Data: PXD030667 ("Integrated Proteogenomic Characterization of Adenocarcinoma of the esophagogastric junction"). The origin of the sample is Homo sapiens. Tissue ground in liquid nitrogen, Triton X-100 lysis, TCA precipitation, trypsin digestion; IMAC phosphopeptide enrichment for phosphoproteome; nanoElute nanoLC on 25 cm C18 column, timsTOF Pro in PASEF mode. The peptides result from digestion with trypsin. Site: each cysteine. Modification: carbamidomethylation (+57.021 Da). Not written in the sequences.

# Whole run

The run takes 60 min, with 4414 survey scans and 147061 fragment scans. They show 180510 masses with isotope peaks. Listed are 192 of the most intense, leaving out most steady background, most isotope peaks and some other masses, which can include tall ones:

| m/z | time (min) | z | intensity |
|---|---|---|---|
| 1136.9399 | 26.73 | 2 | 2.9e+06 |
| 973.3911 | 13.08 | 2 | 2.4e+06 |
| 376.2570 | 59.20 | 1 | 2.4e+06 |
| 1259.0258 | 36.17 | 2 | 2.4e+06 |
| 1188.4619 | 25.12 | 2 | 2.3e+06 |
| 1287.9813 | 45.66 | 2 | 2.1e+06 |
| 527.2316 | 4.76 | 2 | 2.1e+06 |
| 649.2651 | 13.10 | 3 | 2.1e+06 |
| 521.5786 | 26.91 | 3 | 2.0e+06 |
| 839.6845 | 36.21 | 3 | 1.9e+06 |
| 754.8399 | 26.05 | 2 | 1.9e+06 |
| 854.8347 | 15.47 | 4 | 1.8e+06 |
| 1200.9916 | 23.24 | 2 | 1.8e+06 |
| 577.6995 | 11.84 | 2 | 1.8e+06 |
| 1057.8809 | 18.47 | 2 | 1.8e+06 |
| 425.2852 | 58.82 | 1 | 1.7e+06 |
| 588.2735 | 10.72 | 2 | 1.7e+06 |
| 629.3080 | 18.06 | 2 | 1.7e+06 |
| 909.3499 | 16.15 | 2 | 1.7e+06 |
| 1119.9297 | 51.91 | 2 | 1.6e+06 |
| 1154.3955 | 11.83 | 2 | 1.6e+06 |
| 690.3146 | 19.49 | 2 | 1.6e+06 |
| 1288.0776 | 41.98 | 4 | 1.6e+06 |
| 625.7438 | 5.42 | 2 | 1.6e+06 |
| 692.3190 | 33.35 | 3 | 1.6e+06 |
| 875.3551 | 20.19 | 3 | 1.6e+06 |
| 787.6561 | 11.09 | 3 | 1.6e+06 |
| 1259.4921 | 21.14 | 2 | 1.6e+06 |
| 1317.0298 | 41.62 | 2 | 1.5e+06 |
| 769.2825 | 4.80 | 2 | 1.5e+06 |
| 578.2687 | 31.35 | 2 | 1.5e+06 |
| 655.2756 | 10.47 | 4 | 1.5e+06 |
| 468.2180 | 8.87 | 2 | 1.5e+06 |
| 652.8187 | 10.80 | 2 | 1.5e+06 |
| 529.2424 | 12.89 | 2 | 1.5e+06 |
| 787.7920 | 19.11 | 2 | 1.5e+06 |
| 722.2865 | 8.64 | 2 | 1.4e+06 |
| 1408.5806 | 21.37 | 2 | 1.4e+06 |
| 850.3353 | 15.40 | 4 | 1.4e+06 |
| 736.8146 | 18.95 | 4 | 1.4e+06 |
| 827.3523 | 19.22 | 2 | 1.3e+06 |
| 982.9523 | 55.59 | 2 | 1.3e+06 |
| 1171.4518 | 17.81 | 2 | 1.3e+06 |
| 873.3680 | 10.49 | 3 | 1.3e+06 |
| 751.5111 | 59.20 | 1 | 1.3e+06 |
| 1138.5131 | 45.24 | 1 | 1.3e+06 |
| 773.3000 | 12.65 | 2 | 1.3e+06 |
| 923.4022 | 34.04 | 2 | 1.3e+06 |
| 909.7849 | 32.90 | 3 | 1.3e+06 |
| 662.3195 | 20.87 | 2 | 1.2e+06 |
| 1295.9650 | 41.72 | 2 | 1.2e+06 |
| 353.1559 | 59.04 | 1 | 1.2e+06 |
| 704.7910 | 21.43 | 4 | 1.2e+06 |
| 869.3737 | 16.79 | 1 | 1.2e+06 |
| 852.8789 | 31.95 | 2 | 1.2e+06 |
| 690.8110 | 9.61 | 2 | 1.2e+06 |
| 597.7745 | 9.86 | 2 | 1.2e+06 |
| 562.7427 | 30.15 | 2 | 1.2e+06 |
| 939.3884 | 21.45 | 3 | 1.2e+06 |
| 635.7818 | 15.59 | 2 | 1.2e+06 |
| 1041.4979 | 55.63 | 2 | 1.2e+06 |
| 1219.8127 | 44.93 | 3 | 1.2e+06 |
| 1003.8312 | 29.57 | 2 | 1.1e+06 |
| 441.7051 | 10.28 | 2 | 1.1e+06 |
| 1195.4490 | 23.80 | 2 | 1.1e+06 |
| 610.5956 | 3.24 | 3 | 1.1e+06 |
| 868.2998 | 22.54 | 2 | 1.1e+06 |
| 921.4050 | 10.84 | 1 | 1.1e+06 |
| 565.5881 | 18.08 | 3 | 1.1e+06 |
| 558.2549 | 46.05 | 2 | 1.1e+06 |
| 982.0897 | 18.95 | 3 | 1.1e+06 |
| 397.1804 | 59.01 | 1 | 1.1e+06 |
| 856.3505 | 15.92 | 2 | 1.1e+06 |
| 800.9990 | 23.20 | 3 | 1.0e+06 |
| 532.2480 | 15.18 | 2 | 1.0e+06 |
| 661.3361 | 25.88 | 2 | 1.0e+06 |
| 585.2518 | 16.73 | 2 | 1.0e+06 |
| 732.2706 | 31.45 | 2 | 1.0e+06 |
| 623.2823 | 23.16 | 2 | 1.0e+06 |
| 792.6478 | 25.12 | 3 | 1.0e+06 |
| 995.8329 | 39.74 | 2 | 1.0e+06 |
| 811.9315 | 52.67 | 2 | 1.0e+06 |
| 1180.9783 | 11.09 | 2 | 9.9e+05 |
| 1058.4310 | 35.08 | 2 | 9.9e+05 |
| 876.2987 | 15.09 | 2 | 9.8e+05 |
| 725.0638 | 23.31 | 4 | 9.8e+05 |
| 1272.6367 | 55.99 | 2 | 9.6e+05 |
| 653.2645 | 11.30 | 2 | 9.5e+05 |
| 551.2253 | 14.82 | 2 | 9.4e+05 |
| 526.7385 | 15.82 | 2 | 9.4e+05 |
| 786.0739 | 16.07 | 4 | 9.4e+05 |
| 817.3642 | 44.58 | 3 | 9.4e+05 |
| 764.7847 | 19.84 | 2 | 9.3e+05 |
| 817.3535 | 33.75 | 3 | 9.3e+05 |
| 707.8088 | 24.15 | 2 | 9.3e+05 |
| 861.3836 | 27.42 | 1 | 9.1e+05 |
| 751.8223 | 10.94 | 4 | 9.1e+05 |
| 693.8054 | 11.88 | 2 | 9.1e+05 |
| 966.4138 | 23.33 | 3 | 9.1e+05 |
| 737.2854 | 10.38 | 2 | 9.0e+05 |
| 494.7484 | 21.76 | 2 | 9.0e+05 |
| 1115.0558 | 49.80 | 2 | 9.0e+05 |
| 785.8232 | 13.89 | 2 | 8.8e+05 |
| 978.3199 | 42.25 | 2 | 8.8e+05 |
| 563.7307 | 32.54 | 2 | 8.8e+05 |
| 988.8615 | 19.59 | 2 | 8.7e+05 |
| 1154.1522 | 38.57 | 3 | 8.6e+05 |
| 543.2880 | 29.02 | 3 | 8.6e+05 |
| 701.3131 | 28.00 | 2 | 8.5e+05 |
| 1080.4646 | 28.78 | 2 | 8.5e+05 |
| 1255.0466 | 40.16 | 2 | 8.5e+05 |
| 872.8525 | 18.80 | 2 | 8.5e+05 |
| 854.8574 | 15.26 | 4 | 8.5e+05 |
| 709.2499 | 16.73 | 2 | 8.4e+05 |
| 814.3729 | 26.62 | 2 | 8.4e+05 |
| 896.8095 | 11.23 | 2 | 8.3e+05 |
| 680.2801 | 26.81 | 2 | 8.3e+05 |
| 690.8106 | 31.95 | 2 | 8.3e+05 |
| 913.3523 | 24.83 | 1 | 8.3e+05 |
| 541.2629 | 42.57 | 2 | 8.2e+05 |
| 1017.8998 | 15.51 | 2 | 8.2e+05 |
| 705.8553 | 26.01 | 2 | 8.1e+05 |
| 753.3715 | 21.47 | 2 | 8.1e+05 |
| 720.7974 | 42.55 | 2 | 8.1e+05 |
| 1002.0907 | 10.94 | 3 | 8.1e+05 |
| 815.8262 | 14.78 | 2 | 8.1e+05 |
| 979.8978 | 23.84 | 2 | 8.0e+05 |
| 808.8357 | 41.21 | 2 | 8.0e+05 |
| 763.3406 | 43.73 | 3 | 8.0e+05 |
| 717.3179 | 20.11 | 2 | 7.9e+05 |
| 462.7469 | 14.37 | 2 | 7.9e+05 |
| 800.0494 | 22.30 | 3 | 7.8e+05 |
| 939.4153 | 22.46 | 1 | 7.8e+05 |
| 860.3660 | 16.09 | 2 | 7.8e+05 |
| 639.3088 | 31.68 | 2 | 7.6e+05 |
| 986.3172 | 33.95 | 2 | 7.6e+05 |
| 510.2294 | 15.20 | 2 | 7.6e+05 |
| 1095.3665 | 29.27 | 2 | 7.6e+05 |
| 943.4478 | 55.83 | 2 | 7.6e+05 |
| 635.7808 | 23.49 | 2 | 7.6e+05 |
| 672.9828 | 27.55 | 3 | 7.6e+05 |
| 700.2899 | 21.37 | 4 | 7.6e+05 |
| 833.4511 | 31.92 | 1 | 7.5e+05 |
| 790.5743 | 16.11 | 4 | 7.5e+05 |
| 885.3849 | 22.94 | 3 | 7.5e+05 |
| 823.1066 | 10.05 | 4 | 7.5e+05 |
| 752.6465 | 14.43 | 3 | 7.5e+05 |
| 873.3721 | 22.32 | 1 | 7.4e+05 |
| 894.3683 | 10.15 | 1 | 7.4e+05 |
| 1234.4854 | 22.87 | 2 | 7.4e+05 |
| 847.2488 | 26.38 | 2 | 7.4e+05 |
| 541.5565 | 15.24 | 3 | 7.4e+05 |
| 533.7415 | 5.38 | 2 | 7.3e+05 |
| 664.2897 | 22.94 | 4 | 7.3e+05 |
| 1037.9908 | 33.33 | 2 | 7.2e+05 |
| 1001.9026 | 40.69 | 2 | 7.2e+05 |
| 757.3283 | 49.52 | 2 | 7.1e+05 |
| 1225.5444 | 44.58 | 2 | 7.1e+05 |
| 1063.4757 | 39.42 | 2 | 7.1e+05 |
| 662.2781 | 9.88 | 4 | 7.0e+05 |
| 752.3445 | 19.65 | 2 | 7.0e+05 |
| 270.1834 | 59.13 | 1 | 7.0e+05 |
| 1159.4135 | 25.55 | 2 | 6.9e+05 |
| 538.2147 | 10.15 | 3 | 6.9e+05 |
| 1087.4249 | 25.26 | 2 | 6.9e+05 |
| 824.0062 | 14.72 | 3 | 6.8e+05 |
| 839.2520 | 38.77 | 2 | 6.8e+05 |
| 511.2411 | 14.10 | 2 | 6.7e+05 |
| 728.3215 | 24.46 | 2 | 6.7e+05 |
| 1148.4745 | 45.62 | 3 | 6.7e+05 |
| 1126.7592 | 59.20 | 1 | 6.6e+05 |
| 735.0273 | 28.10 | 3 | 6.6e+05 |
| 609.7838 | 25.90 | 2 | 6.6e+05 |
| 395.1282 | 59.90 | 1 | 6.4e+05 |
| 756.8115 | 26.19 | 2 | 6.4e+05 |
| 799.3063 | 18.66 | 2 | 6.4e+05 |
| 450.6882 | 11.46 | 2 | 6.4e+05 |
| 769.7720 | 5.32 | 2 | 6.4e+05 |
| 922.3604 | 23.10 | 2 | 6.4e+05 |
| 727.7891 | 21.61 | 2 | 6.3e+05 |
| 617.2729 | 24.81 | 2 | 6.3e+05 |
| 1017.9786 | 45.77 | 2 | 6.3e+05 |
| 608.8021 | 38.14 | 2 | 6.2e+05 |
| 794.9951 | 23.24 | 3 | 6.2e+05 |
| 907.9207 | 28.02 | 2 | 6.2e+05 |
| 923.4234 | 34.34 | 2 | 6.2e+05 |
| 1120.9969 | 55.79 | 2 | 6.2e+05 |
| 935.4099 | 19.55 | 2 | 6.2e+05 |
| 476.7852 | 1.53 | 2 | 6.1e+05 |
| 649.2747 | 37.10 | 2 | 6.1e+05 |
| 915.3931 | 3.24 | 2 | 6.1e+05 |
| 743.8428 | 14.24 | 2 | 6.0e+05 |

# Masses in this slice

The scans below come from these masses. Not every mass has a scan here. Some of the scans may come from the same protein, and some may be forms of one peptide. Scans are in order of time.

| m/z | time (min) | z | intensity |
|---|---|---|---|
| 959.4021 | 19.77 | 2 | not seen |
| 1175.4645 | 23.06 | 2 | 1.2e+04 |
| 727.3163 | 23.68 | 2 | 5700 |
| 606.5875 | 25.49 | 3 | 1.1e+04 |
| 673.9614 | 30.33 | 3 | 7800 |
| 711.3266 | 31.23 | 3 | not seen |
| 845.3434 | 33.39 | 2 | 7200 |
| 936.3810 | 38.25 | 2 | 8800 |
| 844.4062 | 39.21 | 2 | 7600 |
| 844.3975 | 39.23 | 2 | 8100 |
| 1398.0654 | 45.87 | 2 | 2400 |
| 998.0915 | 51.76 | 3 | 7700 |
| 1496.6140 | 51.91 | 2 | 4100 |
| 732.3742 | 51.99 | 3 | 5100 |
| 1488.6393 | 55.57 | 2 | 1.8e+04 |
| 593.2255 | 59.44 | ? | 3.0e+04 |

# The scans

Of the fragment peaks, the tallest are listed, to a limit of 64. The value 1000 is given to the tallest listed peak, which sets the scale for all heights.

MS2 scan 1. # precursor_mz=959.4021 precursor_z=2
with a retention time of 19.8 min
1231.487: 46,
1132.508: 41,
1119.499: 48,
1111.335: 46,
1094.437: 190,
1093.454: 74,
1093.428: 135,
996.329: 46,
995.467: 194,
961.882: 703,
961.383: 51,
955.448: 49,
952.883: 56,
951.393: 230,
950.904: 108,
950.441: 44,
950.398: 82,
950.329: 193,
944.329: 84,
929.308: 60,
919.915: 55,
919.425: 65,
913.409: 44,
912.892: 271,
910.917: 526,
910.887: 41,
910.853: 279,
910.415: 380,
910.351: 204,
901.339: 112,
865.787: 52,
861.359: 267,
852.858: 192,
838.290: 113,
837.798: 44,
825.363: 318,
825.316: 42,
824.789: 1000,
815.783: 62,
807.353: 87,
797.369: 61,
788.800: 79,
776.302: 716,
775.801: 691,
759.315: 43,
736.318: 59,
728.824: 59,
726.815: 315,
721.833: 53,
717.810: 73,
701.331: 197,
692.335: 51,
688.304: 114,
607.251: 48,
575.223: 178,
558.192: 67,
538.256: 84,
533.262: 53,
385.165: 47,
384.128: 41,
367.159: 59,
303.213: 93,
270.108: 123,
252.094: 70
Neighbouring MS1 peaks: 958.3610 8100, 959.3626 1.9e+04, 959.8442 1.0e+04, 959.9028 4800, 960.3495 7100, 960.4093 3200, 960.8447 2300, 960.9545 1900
Best hit: NSCNVLHPQS(+79.97)PNNSNR 90%
Fragment matches:
y6: 701.331
y9: 1093.454
y12²⁺: 721.833
b5: 575.223
b6: 688.304
b7: 825.363
y9-H3PO4: 995.467
y10-H3PO4: 1132.508
b5-NH3: 558.192
b7-H2O: 807.353
b10-H3PO4: 1119.499
a7: 797.369
precursor-H3PO4²⁺: 910.415
precursor-H2O²⁺: 950.398
precursor-NH3²⁺: 950.904
precursor-H3PO4²⁺+i: 910.917

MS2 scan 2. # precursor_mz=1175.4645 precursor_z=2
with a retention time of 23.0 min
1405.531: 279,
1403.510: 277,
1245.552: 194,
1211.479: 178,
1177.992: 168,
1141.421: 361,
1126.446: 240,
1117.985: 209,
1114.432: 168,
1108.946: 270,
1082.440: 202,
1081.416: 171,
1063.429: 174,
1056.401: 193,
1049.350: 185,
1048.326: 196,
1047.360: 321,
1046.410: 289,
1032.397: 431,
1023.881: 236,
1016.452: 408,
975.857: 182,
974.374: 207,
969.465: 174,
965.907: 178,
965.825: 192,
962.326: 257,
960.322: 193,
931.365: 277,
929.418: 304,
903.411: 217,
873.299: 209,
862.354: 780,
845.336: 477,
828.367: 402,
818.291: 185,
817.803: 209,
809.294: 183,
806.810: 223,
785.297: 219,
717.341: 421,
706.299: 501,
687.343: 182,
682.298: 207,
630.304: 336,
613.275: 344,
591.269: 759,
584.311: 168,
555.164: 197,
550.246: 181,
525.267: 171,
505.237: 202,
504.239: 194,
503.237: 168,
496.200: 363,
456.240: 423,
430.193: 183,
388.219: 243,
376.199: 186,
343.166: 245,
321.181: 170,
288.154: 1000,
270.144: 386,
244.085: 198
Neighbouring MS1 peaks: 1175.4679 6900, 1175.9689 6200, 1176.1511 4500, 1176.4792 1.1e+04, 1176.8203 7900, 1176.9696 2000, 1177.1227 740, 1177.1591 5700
Best hit: SSLVNESETNQNSSS(+79.97)DSEAER 90% / SSLVNESETNQNSS(+79.97)SDSEAER 5%
The site of the modification is ambiguous.
Fragment matches (top candidate):
y4: 504.239
y5: 591.269
y6: 706.299
y7: 873.299
y8: 960.322
y9: 1047.360
y12: 1403.510
b3: 288.154
b6: 630.304
b7: 717.341
y8-H3PO4: 862.354
y10-H3PO4: 1063.429
b3-H2O: 270.144
b6-NH3: 613.275
b8-H2O: 828.367
b9-H2O: 929.418
internal-VNES: 430.193

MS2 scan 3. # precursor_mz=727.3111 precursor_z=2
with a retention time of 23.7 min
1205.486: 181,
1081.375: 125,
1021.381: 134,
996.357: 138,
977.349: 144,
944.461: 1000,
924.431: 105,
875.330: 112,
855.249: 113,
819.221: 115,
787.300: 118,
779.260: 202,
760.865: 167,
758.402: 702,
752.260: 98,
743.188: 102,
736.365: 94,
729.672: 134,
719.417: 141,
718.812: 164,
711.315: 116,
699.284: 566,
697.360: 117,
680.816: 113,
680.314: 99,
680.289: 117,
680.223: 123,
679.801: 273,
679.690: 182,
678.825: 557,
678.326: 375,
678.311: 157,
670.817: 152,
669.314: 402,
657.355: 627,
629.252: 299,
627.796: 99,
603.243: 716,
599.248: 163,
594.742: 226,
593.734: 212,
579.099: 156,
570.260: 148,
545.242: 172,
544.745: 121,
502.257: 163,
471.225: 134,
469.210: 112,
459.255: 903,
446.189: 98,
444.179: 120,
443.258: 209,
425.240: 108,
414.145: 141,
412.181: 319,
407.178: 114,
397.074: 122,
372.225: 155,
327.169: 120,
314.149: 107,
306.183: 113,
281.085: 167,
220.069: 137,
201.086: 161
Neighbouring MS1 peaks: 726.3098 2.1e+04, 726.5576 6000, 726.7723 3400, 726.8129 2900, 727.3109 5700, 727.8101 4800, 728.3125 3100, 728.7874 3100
Best hit: GGDS(+79.97)IGETPTPGASK 90%
Fragment matches:
y5: 459.255
y7: 657.355
y8: 758.402
y10: 944.461
b4: 397.074
b5-H3PO4: 412.181
b8-H2O: 779.260
precursor-H3PO4²⁺: 678.326
precursor-H3PO4²⁺+i: 678.825

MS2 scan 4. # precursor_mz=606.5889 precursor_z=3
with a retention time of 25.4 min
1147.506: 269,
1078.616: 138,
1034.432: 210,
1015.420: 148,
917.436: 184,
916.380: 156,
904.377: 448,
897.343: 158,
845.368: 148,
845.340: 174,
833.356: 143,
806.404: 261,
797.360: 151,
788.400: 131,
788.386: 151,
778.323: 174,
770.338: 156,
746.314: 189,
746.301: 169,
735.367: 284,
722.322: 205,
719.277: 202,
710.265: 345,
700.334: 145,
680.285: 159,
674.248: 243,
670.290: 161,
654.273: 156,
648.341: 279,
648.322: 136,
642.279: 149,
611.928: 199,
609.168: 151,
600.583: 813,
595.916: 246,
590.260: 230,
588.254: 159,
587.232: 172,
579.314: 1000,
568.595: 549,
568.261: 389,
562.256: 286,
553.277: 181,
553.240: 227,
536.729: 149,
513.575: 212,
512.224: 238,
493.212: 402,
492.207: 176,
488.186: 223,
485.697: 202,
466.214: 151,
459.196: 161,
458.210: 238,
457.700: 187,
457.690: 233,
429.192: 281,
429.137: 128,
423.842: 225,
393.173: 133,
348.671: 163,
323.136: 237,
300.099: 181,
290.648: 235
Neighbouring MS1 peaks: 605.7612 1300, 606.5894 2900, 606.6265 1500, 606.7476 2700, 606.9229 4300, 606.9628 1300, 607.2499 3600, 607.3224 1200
Best hit: KDMHCLEASS(+79.97)PTFSK 95%
Fragment matches:
y5: 579.314
y6: 746.314
y7: 833.356
y8: 904.377
y14²⁺: 845.340
b4: 512.224
b6²⁺: 393.173
b7²⁺: 457.700
b8²⁺: 493.212
b9²⁺: 536.729
b12²⁺: 719.277
y6-H3PO4: 648.341
y7-H3PO4: 735.367
y8-H3PO4: 806.404
y9-H2O: 1015.420
b7-NH3: 897.343
b12-H3PO4²⁺: 670.290
b12-H2O²⁺: 710.265
precursor-H2O³⁺: 600.583
internal-MHC: 429.137

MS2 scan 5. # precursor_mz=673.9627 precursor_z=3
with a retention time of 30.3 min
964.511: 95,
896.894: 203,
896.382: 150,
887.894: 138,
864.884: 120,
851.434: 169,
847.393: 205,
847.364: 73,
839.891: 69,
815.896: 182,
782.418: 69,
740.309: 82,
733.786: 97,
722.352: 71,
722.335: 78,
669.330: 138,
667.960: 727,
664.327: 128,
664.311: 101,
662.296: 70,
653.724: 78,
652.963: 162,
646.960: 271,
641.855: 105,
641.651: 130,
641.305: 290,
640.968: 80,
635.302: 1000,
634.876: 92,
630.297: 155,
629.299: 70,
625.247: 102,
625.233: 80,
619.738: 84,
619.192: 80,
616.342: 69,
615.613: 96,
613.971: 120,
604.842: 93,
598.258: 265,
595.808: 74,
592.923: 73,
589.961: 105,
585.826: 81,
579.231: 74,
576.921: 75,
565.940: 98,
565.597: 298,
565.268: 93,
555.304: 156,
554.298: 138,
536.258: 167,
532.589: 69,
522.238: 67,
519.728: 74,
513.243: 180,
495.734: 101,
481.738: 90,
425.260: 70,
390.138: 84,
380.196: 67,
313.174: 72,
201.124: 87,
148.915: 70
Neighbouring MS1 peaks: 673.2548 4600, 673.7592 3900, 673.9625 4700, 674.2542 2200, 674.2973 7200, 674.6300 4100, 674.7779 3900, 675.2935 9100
Best hit: EVSM(+15.99)DDHKLS(+79.97)LDELHR 99%
Fragment matches:
y3: 425.260
y4: 554.298
y5: 669.330
y6: 782.418
y9²⁺: 595.808
y10²⁺: 664.327
y14²⁺: 896.382
b10²⁺: 619.738
b12²⁺: 733.786
y7-H3PO4: 851.434
y8-H3PO4: 964.511
y14-H3PO4²⁺: 847.393
y14-NH3²⁺: 887.894
a2: 201.124
precursor-H3PO4³⁺: 641.305
precursor-H2O³⁺: 667.960

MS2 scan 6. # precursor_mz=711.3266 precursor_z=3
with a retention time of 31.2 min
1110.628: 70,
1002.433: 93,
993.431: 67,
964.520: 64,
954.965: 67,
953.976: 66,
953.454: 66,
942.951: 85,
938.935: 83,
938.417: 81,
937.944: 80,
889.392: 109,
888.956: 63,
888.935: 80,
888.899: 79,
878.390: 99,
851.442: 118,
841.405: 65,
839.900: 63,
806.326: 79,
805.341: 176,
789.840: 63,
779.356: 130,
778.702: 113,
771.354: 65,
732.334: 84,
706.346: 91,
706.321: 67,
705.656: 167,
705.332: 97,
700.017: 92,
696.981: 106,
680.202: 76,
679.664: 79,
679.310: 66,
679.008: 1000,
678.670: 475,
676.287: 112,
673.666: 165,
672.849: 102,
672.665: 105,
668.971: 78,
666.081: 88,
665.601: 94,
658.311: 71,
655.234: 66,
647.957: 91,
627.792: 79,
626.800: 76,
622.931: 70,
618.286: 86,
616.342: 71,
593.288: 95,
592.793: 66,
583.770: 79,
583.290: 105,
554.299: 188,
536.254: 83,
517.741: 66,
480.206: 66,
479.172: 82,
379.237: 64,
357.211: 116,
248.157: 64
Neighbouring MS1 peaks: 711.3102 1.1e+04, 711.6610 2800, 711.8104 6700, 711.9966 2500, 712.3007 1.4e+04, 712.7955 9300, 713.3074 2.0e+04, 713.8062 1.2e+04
Best hit: KEVSMDDHKLS(+79.97)LDELHR 99%
Fragment matches:
y4: 554.299
y12²⁺: 779.356
y15²⁺: 937.944
y16²⁺: 1002.433
b3: 357.211
b7: 805.341
b12²⁺: 732.334
b13²⁺: 789.840
y7-H3PO4: 851.442
y8-H3PO4: 964.520
y11-H3PO4²⁺: 672.849
y15-H3PO4²⁺: 888.935
y16-H3PO4²⁺: 953.454
y16-H2O²⁺: 993.431
b10-H2O²⁺: 583.290
b10-NH3²⁺: 583.770
b11-H3PO4²⁺: 626.800
precursor-H3PO4³⁺: 678.670
precursor-H2O³⁺: 705.332
precursor-NH3³⁺: 705.656
precursor-H3PO4³⁺+i: 679.008

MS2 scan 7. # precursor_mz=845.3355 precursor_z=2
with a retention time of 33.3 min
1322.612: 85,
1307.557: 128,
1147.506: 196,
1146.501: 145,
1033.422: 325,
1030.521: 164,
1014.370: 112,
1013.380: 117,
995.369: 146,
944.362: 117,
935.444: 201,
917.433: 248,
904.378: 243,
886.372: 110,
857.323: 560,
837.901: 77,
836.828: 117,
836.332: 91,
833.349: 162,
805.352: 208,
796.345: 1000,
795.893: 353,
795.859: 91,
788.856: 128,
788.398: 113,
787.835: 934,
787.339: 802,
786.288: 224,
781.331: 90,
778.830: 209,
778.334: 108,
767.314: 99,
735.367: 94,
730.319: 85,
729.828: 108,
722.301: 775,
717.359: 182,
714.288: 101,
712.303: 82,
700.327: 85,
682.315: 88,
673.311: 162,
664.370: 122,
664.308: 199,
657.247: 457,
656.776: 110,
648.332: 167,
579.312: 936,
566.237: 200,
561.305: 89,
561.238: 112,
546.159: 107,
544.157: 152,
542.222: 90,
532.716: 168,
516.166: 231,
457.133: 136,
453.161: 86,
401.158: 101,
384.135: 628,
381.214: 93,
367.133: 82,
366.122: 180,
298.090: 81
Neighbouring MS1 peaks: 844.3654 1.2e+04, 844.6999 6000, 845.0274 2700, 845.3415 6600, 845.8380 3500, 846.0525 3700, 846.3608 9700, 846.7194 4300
Relative to scan 4, this peptide measures about 128.09 Da lighter. Recurring here: that scan's y5, y7 and y8. Shifted by that mass: scan 4's b4 to 384.135 (b3 here).
Best hit: DMHCLEASS(+79.97)PTFSK 98%
Fragment matches:
y3: 381.214
y5: 579.312
y7: 833.349
y8: 904.378
y9: 1033.422
y10: 1146.501
y12²⁺: 722.301
y13²⁺: 787.835
b3: 384.135
b4: 544.157
b5: 657.247
b6: 786.288
b7: 857.323
b8: 944.362
y5-H2O: 561.305
y6-H3PO4: 648.332
y7-H3PO4: 735.367
y8-H2O: 886.372
y9-H3PO4: 935.444
y12-H3PO4²⁺: 673.311
y13-H2O²⁺: 778.830
b3-H2O: 366.122
b9-H3PO4: 1013.380
a4: 516.166
precursor-H3PO4²⁺: 796.345
precursor-H2O²⁺: 836.332
precursor-NH3²⁺: 836.828
internal-MHCL: 542.222
y10+i: 1147.506

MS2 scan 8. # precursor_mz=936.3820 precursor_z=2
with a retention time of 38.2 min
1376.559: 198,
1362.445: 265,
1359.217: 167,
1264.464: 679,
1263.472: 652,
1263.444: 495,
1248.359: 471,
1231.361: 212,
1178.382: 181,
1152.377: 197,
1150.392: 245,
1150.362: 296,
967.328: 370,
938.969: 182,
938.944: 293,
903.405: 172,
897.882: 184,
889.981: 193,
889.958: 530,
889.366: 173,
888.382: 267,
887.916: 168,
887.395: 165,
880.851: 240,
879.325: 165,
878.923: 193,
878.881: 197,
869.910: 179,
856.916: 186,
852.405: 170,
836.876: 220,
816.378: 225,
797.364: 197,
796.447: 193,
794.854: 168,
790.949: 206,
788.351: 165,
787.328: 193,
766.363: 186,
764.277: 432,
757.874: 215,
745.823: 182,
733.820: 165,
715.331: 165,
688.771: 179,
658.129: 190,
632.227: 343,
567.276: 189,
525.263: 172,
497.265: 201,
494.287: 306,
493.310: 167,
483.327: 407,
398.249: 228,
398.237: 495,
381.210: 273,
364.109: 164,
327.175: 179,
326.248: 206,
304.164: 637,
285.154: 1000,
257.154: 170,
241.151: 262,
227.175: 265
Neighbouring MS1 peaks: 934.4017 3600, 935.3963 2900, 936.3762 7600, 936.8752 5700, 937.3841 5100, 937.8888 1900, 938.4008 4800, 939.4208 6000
Best hit: GQVIIIS(+79.97)DSDDDDDER 70% / GQVIIISDS(+79.97)DDDDDER 20%
The site of the modification is ambiguous.
Fragment matches (top candidate):
y2: 304.164
y6: 764.277
y10: 1248.359
b3: 285.154
b4: 398.237
y5-NH3: 632.227
y10-H3PO4: 1150.362
y11-H3PO4: 1263.472
y12-H3PO4: 1376.559
y12-H3PO4²⁺: 688.771
y14-H3PO4²⁺: 794.854
b4-NH3: 381.210
b5-H2O: 493.310
b5-NH3: 494.287
precursor-H3PO4²⁺: 887.395
internal-VII: 326.248

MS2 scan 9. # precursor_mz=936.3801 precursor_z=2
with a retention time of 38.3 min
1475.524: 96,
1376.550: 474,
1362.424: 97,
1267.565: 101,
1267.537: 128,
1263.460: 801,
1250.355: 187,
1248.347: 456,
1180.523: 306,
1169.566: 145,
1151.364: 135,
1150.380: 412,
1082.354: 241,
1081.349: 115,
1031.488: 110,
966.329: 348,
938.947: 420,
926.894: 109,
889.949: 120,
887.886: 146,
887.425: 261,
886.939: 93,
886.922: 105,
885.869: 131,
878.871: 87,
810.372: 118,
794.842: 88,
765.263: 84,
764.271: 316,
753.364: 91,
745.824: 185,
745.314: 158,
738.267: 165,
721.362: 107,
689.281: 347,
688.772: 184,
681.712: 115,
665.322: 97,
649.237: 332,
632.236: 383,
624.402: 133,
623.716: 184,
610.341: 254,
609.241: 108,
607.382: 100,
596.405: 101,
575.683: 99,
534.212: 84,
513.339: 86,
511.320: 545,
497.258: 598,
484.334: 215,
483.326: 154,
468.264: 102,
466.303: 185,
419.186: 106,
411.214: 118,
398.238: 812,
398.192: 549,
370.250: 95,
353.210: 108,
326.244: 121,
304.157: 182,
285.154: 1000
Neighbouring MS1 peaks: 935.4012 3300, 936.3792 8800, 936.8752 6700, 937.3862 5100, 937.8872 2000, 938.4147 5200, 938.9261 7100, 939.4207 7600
Best hit: GQVIIIS(+79.97)DSDDDDDER 99%
Fragment matches:
y2: 304.157
y3: 419.186
y4: 534.212
y5: 649.237
y6: 764.271
y8: 966.329
y9: 1081.349
y10: 1248.347
b3: 285.154
b4: 398.238
b5: 511.320
b6: 624.402
y10-H3PO4: 1150.380
y10-H3PO4²⁺: 575.683
y11-H3PO4: 1263.460
y11-H3PO4²⁺: 632.236
y12-H3PO4²⁺: 688.772
y13-H3PO4²⁺: 745.314
y14-H3PO4²⁺: 794.842
b6-NH3: 607.382
a5: 483.326
a6: 596.405
internal-VII: 326.244

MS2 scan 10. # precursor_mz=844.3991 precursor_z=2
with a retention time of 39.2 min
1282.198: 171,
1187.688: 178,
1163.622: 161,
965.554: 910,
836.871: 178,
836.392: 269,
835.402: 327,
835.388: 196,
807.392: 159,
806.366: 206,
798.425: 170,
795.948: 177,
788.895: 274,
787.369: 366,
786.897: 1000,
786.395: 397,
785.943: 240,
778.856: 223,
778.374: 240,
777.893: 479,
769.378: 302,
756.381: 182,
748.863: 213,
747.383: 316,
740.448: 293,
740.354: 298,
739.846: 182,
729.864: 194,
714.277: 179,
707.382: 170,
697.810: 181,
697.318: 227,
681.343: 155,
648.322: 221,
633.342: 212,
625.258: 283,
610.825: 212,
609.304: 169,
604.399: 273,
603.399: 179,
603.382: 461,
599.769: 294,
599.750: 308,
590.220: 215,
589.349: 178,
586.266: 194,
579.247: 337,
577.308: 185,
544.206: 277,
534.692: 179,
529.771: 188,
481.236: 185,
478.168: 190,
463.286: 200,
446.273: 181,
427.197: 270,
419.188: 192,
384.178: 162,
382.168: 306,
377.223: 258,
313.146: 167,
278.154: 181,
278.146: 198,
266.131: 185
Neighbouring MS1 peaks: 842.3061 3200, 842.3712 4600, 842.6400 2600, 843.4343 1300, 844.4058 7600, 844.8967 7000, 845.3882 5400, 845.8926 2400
Best hit: NPNTS(+79.97)EPQHLLVMK 90% / NPNT(+79.97)SEPQHLLVMK 5%
The site of the modification is ambiguous.
Fragment matches (top candidate):
y2: 278.154
y3: 377.223
y5: 603.382
y6: 740.448
y8: 965.554
y13²⁺: 787.369
b4: 427.197
b10²⁺: 599.750
y10-H3PO4: 1163.622
y13-H2O²⁺: 778.374
y13-NH3²⁺: 778.856
b6-H3PO4: 625.258
b9-NH3²⁺: 534.692
b12-NH3²⁺: 697.318
precursor-H2O²⁺: 835.388
internal-PQHLL: 589.349

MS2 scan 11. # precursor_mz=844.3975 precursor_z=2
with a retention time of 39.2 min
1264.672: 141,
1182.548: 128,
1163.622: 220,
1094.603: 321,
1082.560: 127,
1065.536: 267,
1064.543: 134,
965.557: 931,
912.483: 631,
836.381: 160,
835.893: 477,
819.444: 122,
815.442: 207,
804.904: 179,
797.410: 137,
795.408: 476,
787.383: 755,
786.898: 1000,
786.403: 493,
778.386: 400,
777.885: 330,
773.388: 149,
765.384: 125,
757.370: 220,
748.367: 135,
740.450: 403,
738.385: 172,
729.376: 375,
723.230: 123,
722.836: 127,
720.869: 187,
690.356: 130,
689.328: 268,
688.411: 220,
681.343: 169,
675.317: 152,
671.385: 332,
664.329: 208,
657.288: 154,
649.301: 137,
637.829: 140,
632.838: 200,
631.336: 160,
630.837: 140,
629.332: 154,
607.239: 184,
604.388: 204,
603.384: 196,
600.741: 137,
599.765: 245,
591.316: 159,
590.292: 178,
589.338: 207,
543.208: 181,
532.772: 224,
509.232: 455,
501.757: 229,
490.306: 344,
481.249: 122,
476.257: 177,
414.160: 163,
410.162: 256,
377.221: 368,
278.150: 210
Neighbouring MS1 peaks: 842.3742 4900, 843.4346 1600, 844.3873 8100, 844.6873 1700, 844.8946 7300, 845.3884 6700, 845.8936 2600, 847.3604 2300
The same precursor as scan 10 and at about the same time. Shared peaks include that scan's y2, y3, y5, y6, y8 and y13²⁺.
Best hit: NPNTS(+79.97)EPQHLLVMK 80% / NPNT(+79.97)SEPQHLLVMK 20%
The site of the modification is ambiguous.
Fragment matches (top candidate):
y2: 278.150
y3: 377.221
y4: 490.306
y5: 603.384
y6: 740.450
y8: 965.557
y9: 1094.603
y13²⁺: 787.383
b6: 723.230
b9²⁺: 543.208
y10-H3PO4: 1163.622
y11-H3PO4: 1264.672
y11-H3PO4²⁺: 632.838
y13-H3PO4²⁺: 738.385
y13-H2O²⁺: 778.386
b4-NH3: 410.162
precursor-H3PO4²⁺: 795.408
precursor-NH3²⁺: 835.893
internal-PQHLLV: 688.411

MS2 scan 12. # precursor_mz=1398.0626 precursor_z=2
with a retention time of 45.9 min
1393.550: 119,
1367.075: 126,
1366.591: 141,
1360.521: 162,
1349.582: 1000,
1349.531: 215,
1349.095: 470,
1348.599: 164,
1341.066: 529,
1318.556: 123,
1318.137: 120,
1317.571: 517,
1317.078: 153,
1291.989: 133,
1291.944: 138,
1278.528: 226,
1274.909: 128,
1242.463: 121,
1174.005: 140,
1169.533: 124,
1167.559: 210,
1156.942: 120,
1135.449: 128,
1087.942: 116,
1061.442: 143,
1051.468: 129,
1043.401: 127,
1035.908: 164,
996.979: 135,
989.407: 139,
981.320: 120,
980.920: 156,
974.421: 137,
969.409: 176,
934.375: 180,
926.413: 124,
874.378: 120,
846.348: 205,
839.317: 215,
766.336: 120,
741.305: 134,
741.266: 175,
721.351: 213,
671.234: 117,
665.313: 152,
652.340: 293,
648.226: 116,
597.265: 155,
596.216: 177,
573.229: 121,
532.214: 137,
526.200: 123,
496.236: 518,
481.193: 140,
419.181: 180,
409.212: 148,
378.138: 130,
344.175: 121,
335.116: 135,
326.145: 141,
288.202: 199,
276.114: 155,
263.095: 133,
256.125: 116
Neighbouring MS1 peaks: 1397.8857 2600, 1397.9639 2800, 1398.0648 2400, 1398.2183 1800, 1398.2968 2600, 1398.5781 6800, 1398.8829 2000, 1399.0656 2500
Best hit: M(+15.99)WFDNQIHEADTTENQS(+79.97)GVSFDK 75%
Fragment matches:
y3: 409.212
y4: 496.236
y6: 652.340
y9: 1061.442
b3: 481.193
b4: 596.216
y7-H3PO4: 721.351
y9-H2O: 1043.401
y11-H3PO4²⁺: 597.265
y19-H3PO4²⁺: 1051.468
b7-NH3: 934.375
precursor-H3PO4²⁺: 1349.095

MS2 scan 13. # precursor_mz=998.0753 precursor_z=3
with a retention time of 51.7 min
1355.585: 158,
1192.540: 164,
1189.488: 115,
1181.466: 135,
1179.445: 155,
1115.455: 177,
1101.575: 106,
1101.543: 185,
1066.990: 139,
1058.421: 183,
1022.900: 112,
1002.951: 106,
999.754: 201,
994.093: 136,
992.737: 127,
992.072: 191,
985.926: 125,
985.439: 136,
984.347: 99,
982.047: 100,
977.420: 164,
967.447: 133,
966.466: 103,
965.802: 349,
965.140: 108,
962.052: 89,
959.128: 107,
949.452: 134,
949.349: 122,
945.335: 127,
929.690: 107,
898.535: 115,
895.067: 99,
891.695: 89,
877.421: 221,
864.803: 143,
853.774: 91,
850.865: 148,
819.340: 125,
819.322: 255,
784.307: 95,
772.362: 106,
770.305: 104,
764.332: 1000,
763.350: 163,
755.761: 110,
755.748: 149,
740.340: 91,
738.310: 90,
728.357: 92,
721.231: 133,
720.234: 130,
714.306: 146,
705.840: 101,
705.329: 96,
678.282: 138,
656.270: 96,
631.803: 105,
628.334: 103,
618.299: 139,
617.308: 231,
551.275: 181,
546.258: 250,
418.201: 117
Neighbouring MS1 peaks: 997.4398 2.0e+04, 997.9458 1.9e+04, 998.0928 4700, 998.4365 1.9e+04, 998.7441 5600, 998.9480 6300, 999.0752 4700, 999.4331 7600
Best hit: QEPLGS(+79.97)DSEGVNCLAYDEAIM(+15.99)AQQDR 55% / QEPLGSDS(+79.97)EGVNCLAYDEAIM(+15.99)AQQDR 30%
The site of the modification is ambiguous.
Fragment matches (top candidate):
y3: 418.201
y4: 546.258
y5: 617.308
y6: 764.332
y7: 877.421
y10: 1192.540
y11: 1355.585
y17²⁺: 985.439
b11: 1179.445
precursor-H2O³⁺: 992.072

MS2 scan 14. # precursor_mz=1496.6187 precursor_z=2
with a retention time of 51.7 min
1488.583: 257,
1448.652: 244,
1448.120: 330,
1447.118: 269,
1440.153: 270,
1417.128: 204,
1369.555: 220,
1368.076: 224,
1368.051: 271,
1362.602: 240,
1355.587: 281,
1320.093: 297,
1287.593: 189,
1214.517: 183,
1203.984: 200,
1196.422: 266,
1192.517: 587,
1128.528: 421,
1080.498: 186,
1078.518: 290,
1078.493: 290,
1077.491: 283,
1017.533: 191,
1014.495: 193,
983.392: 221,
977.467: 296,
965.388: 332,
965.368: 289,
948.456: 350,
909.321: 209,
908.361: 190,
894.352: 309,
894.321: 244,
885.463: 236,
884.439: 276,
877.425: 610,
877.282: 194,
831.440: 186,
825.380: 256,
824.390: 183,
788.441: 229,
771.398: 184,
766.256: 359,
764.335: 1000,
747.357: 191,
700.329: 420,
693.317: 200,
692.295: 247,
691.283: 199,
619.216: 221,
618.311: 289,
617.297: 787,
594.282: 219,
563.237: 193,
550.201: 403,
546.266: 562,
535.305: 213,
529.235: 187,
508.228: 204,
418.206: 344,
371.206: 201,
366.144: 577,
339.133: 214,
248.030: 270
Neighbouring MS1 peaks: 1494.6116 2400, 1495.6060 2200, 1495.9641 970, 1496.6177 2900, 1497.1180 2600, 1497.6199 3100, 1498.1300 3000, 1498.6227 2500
Best hit: QEPLGS(+79.97)DSEGVNCLAYDEAIM(+15.99)AQQDR 50% / QEPLGSDS(+79.97)EGVNCLAYDEAIM(+15.99)AQQDR 35%
The site of the modification is ambiguous.
Fragment matches (top candidate):
y3: 418.206
y4: 546.266
y5: 617.297
y6: 764.335
y7: 877.425
y8: 948.456
y9: 1077.491
y10: 1192.517
y11: 1355.587
y24²⁺: 1368.076
b8: 894.321
y4-NH3: 529.235
y10-CH4SO: 1128.528
b6-H3PO4: 594.282
b8-NH3: 877.282
y9+i: 1078.493

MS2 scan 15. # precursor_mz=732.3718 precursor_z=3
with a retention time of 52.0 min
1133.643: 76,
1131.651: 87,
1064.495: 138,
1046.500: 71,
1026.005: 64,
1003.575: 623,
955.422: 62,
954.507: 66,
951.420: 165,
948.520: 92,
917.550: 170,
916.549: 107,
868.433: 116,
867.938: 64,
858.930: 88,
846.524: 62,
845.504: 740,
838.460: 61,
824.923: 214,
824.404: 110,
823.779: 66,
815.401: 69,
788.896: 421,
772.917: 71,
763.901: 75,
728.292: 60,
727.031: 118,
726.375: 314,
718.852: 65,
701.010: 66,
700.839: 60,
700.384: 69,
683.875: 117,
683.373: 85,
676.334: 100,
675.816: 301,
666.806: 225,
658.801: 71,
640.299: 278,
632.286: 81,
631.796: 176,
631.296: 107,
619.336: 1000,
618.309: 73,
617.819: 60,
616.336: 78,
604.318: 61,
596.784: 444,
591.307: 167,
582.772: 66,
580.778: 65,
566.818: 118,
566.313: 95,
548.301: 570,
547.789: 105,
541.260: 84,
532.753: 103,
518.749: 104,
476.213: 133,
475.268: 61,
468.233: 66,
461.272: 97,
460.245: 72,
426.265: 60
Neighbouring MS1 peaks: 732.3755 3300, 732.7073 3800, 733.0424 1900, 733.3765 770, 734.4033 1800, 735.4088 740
Best hit: KKS(+79.97)IDPDSIQSALLASGLGSK 80% / KKSIDPDS(+79.97)IQSALLASGLGSK 10%
The site of the modification is ambiguous.
Fragment matches (top candidate):
y5: 461.272
y6: 548.301
y7: 619.336
y9: 845.504
y10: 916.549
y11: 1003.575
y12: 1131.651
y12²⁺: 566.313
b8: 951.420
b8²⁺: 476.213
b9: 1064.495
b9²⁺: 532.753
b10²⁺: 596.784
b11²⁺: 640.299
b12²⁺: 675.816
b14²⁺: 788.896
b16²⁺: 867.938
y16-NH3²⁺: 763.901
b9-H2O: 1046.500
b10-H3PO4²⁺: 547.789
b11-H3PO4²⁺: 591.307
b11-H2O²⁺: 631.296
b11-NH3²⁺: 631.796
b12-H2O²⁺: 666.806
b13-H3PO4²⁺: 683.373
b15-H2O²⁺: 815.401
b16-H2O²⁺: 858.930
precursor-H2O³⁺: 726.375
internal-PDSIQ: 541.260
y12²⁺+i: 566.818
b13-H3PO4²⁺+i: 683.875
b16²⁺+i: 868.433

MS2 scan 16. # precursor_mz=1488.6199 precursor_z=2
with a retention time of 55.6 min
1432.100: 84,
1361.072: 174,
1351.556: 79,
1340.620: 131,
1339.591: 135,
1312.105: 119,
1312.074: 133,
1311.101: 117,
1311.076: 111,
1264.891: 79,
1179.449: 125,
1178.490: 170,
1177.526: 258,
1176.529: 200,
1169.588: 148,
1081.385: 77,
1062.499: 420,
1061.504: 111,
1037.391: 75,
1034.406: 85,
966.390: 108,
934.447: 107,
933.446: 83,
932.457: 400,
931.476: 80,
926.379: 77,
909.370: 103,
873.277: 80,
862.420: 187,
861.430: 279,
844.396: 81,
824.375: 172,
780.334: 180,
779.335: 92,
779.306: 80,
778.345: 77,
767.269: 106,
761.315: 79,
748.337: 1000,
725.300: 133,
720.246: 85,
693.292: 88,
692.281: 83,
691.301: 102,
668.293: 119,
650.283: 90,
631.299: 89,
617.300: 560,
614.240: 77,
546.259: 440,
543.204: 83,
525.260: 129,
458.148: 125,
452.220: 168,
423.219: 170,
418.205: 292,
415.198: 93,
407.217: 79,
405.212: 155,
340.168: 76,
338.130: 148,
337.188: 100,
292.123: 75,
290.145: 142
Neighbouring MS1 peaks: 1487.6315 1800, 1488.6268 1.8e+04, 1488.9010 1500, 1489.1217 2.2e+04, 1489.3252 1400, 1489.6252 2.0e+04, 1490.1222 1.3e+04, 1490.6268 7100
Best hit: QEPLGS(+79.97)DSEGVNCLAYDEAIMAQQDR 50% / QEPLGSDS(+79.97)EGVNCLAYDEAIMAQQDR 45%
The site of the modification is ambiguous.
Fragment matches (top candidate):
y2: 290.145
y3: 418.205
y4: 546.259
y5: 617.300
y6: 748.337
y7: 861.430
y8: 932.457
y9: 1061.504
y10: 1176.529
y11: 1339.591
b5: 525.260
b11: 1179.449
y7-NH3: 844.396
y24-H3PO4²⁺: 1311.076
y24-NH3²⁺: 1351.556
b3-NH3: 338.130
y10+i: 1177.526

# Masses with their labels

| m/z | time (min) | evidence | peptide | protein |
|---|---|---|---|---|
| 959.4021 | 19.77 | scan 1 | NSCNVLHPQS(+79.97)PNNSNR | SETX |
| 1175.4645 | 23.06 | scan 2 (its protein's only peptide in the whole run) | SSLVNESETNQNSSS(+79.97)DSEAER (site uncertain) | TCF7L2 (rests on one peptide) |
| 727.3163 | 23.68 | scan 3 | GGDS(+79.97)IGETPTPGASK | SF3B1 |
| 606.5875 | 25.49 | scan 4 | KDMHCLEASS(+79.97)PTFSK | SETX |
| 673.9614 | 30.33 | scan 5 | EVSM(+15.99)DDHKLS(+79.97)LDELHR | ATP1A1 |
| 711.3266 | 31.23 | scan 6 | KEVSMDDHKLS(+79.97)LDELHR | ATP1A1 |
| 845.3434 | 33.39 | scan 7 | DMHCLEASS(+79.97)PTFSK | SETX |
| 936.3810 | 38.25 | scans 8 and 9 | GQVIIIS(+79.97)DSDDDDDER | SETX |
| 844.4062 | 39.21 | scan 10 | NPNTS(+79.97)EPQHLLVMK (site uncertain) | ATP1A1 |
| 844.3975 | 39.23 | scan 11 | NPNTS(+79.97)EPQHLLVMK (site uncertain) | ATP1A1 |
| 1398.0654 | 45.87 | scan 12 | M(+15.99)WFDNQIHEADTTENQS(+79.97)GVSFDK (uncertain) | ATP1A1, if the peptide is right |
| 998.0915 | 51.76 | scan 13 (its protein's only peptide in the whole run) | QEPLGS(+79.97)DSEGVNCLAYDEAIM(+15.99)AQQDR (site uncertain) | OTUB1 (rests on one peptide) |
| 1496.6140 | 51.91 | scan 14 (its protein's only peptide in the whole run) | QEPLGS(+79.97)DSEGVNCLAYDEAIM(+15.99)AQQDR (site uncertain) | OTUB1 (rests on one peptide) |
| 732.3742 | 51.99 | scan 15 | KKS(+79.97)IDPDSIQSALLASGLGSK (site uncertain) | SBNO1 |
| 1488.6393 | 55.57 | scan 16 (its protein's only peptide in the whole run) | QEPLGS(+79.97)DSEGVNCLAYDEAIMAQQDR (site uncertain) | OTUB1 (rests on one peptide) |
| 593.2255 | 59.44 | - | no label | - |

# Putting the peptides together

- Scans 1, 4, 7, 8 and 9: 4 peptides of Probable helicase senataxin (SETX, Q7Z333). These scans cover residues 633-647, 1011-1026 and 1654-1669 of its 2677 residues.
- Scans 5, 6, 10 and 11: 3 peptides of Sodium/potassium-transporting ATPase subunit alpha-1 (ATP1A1, P05023). These scans cover residues 37-53 and 495-508 of its 1023 residues. Scan 12 may belong here too.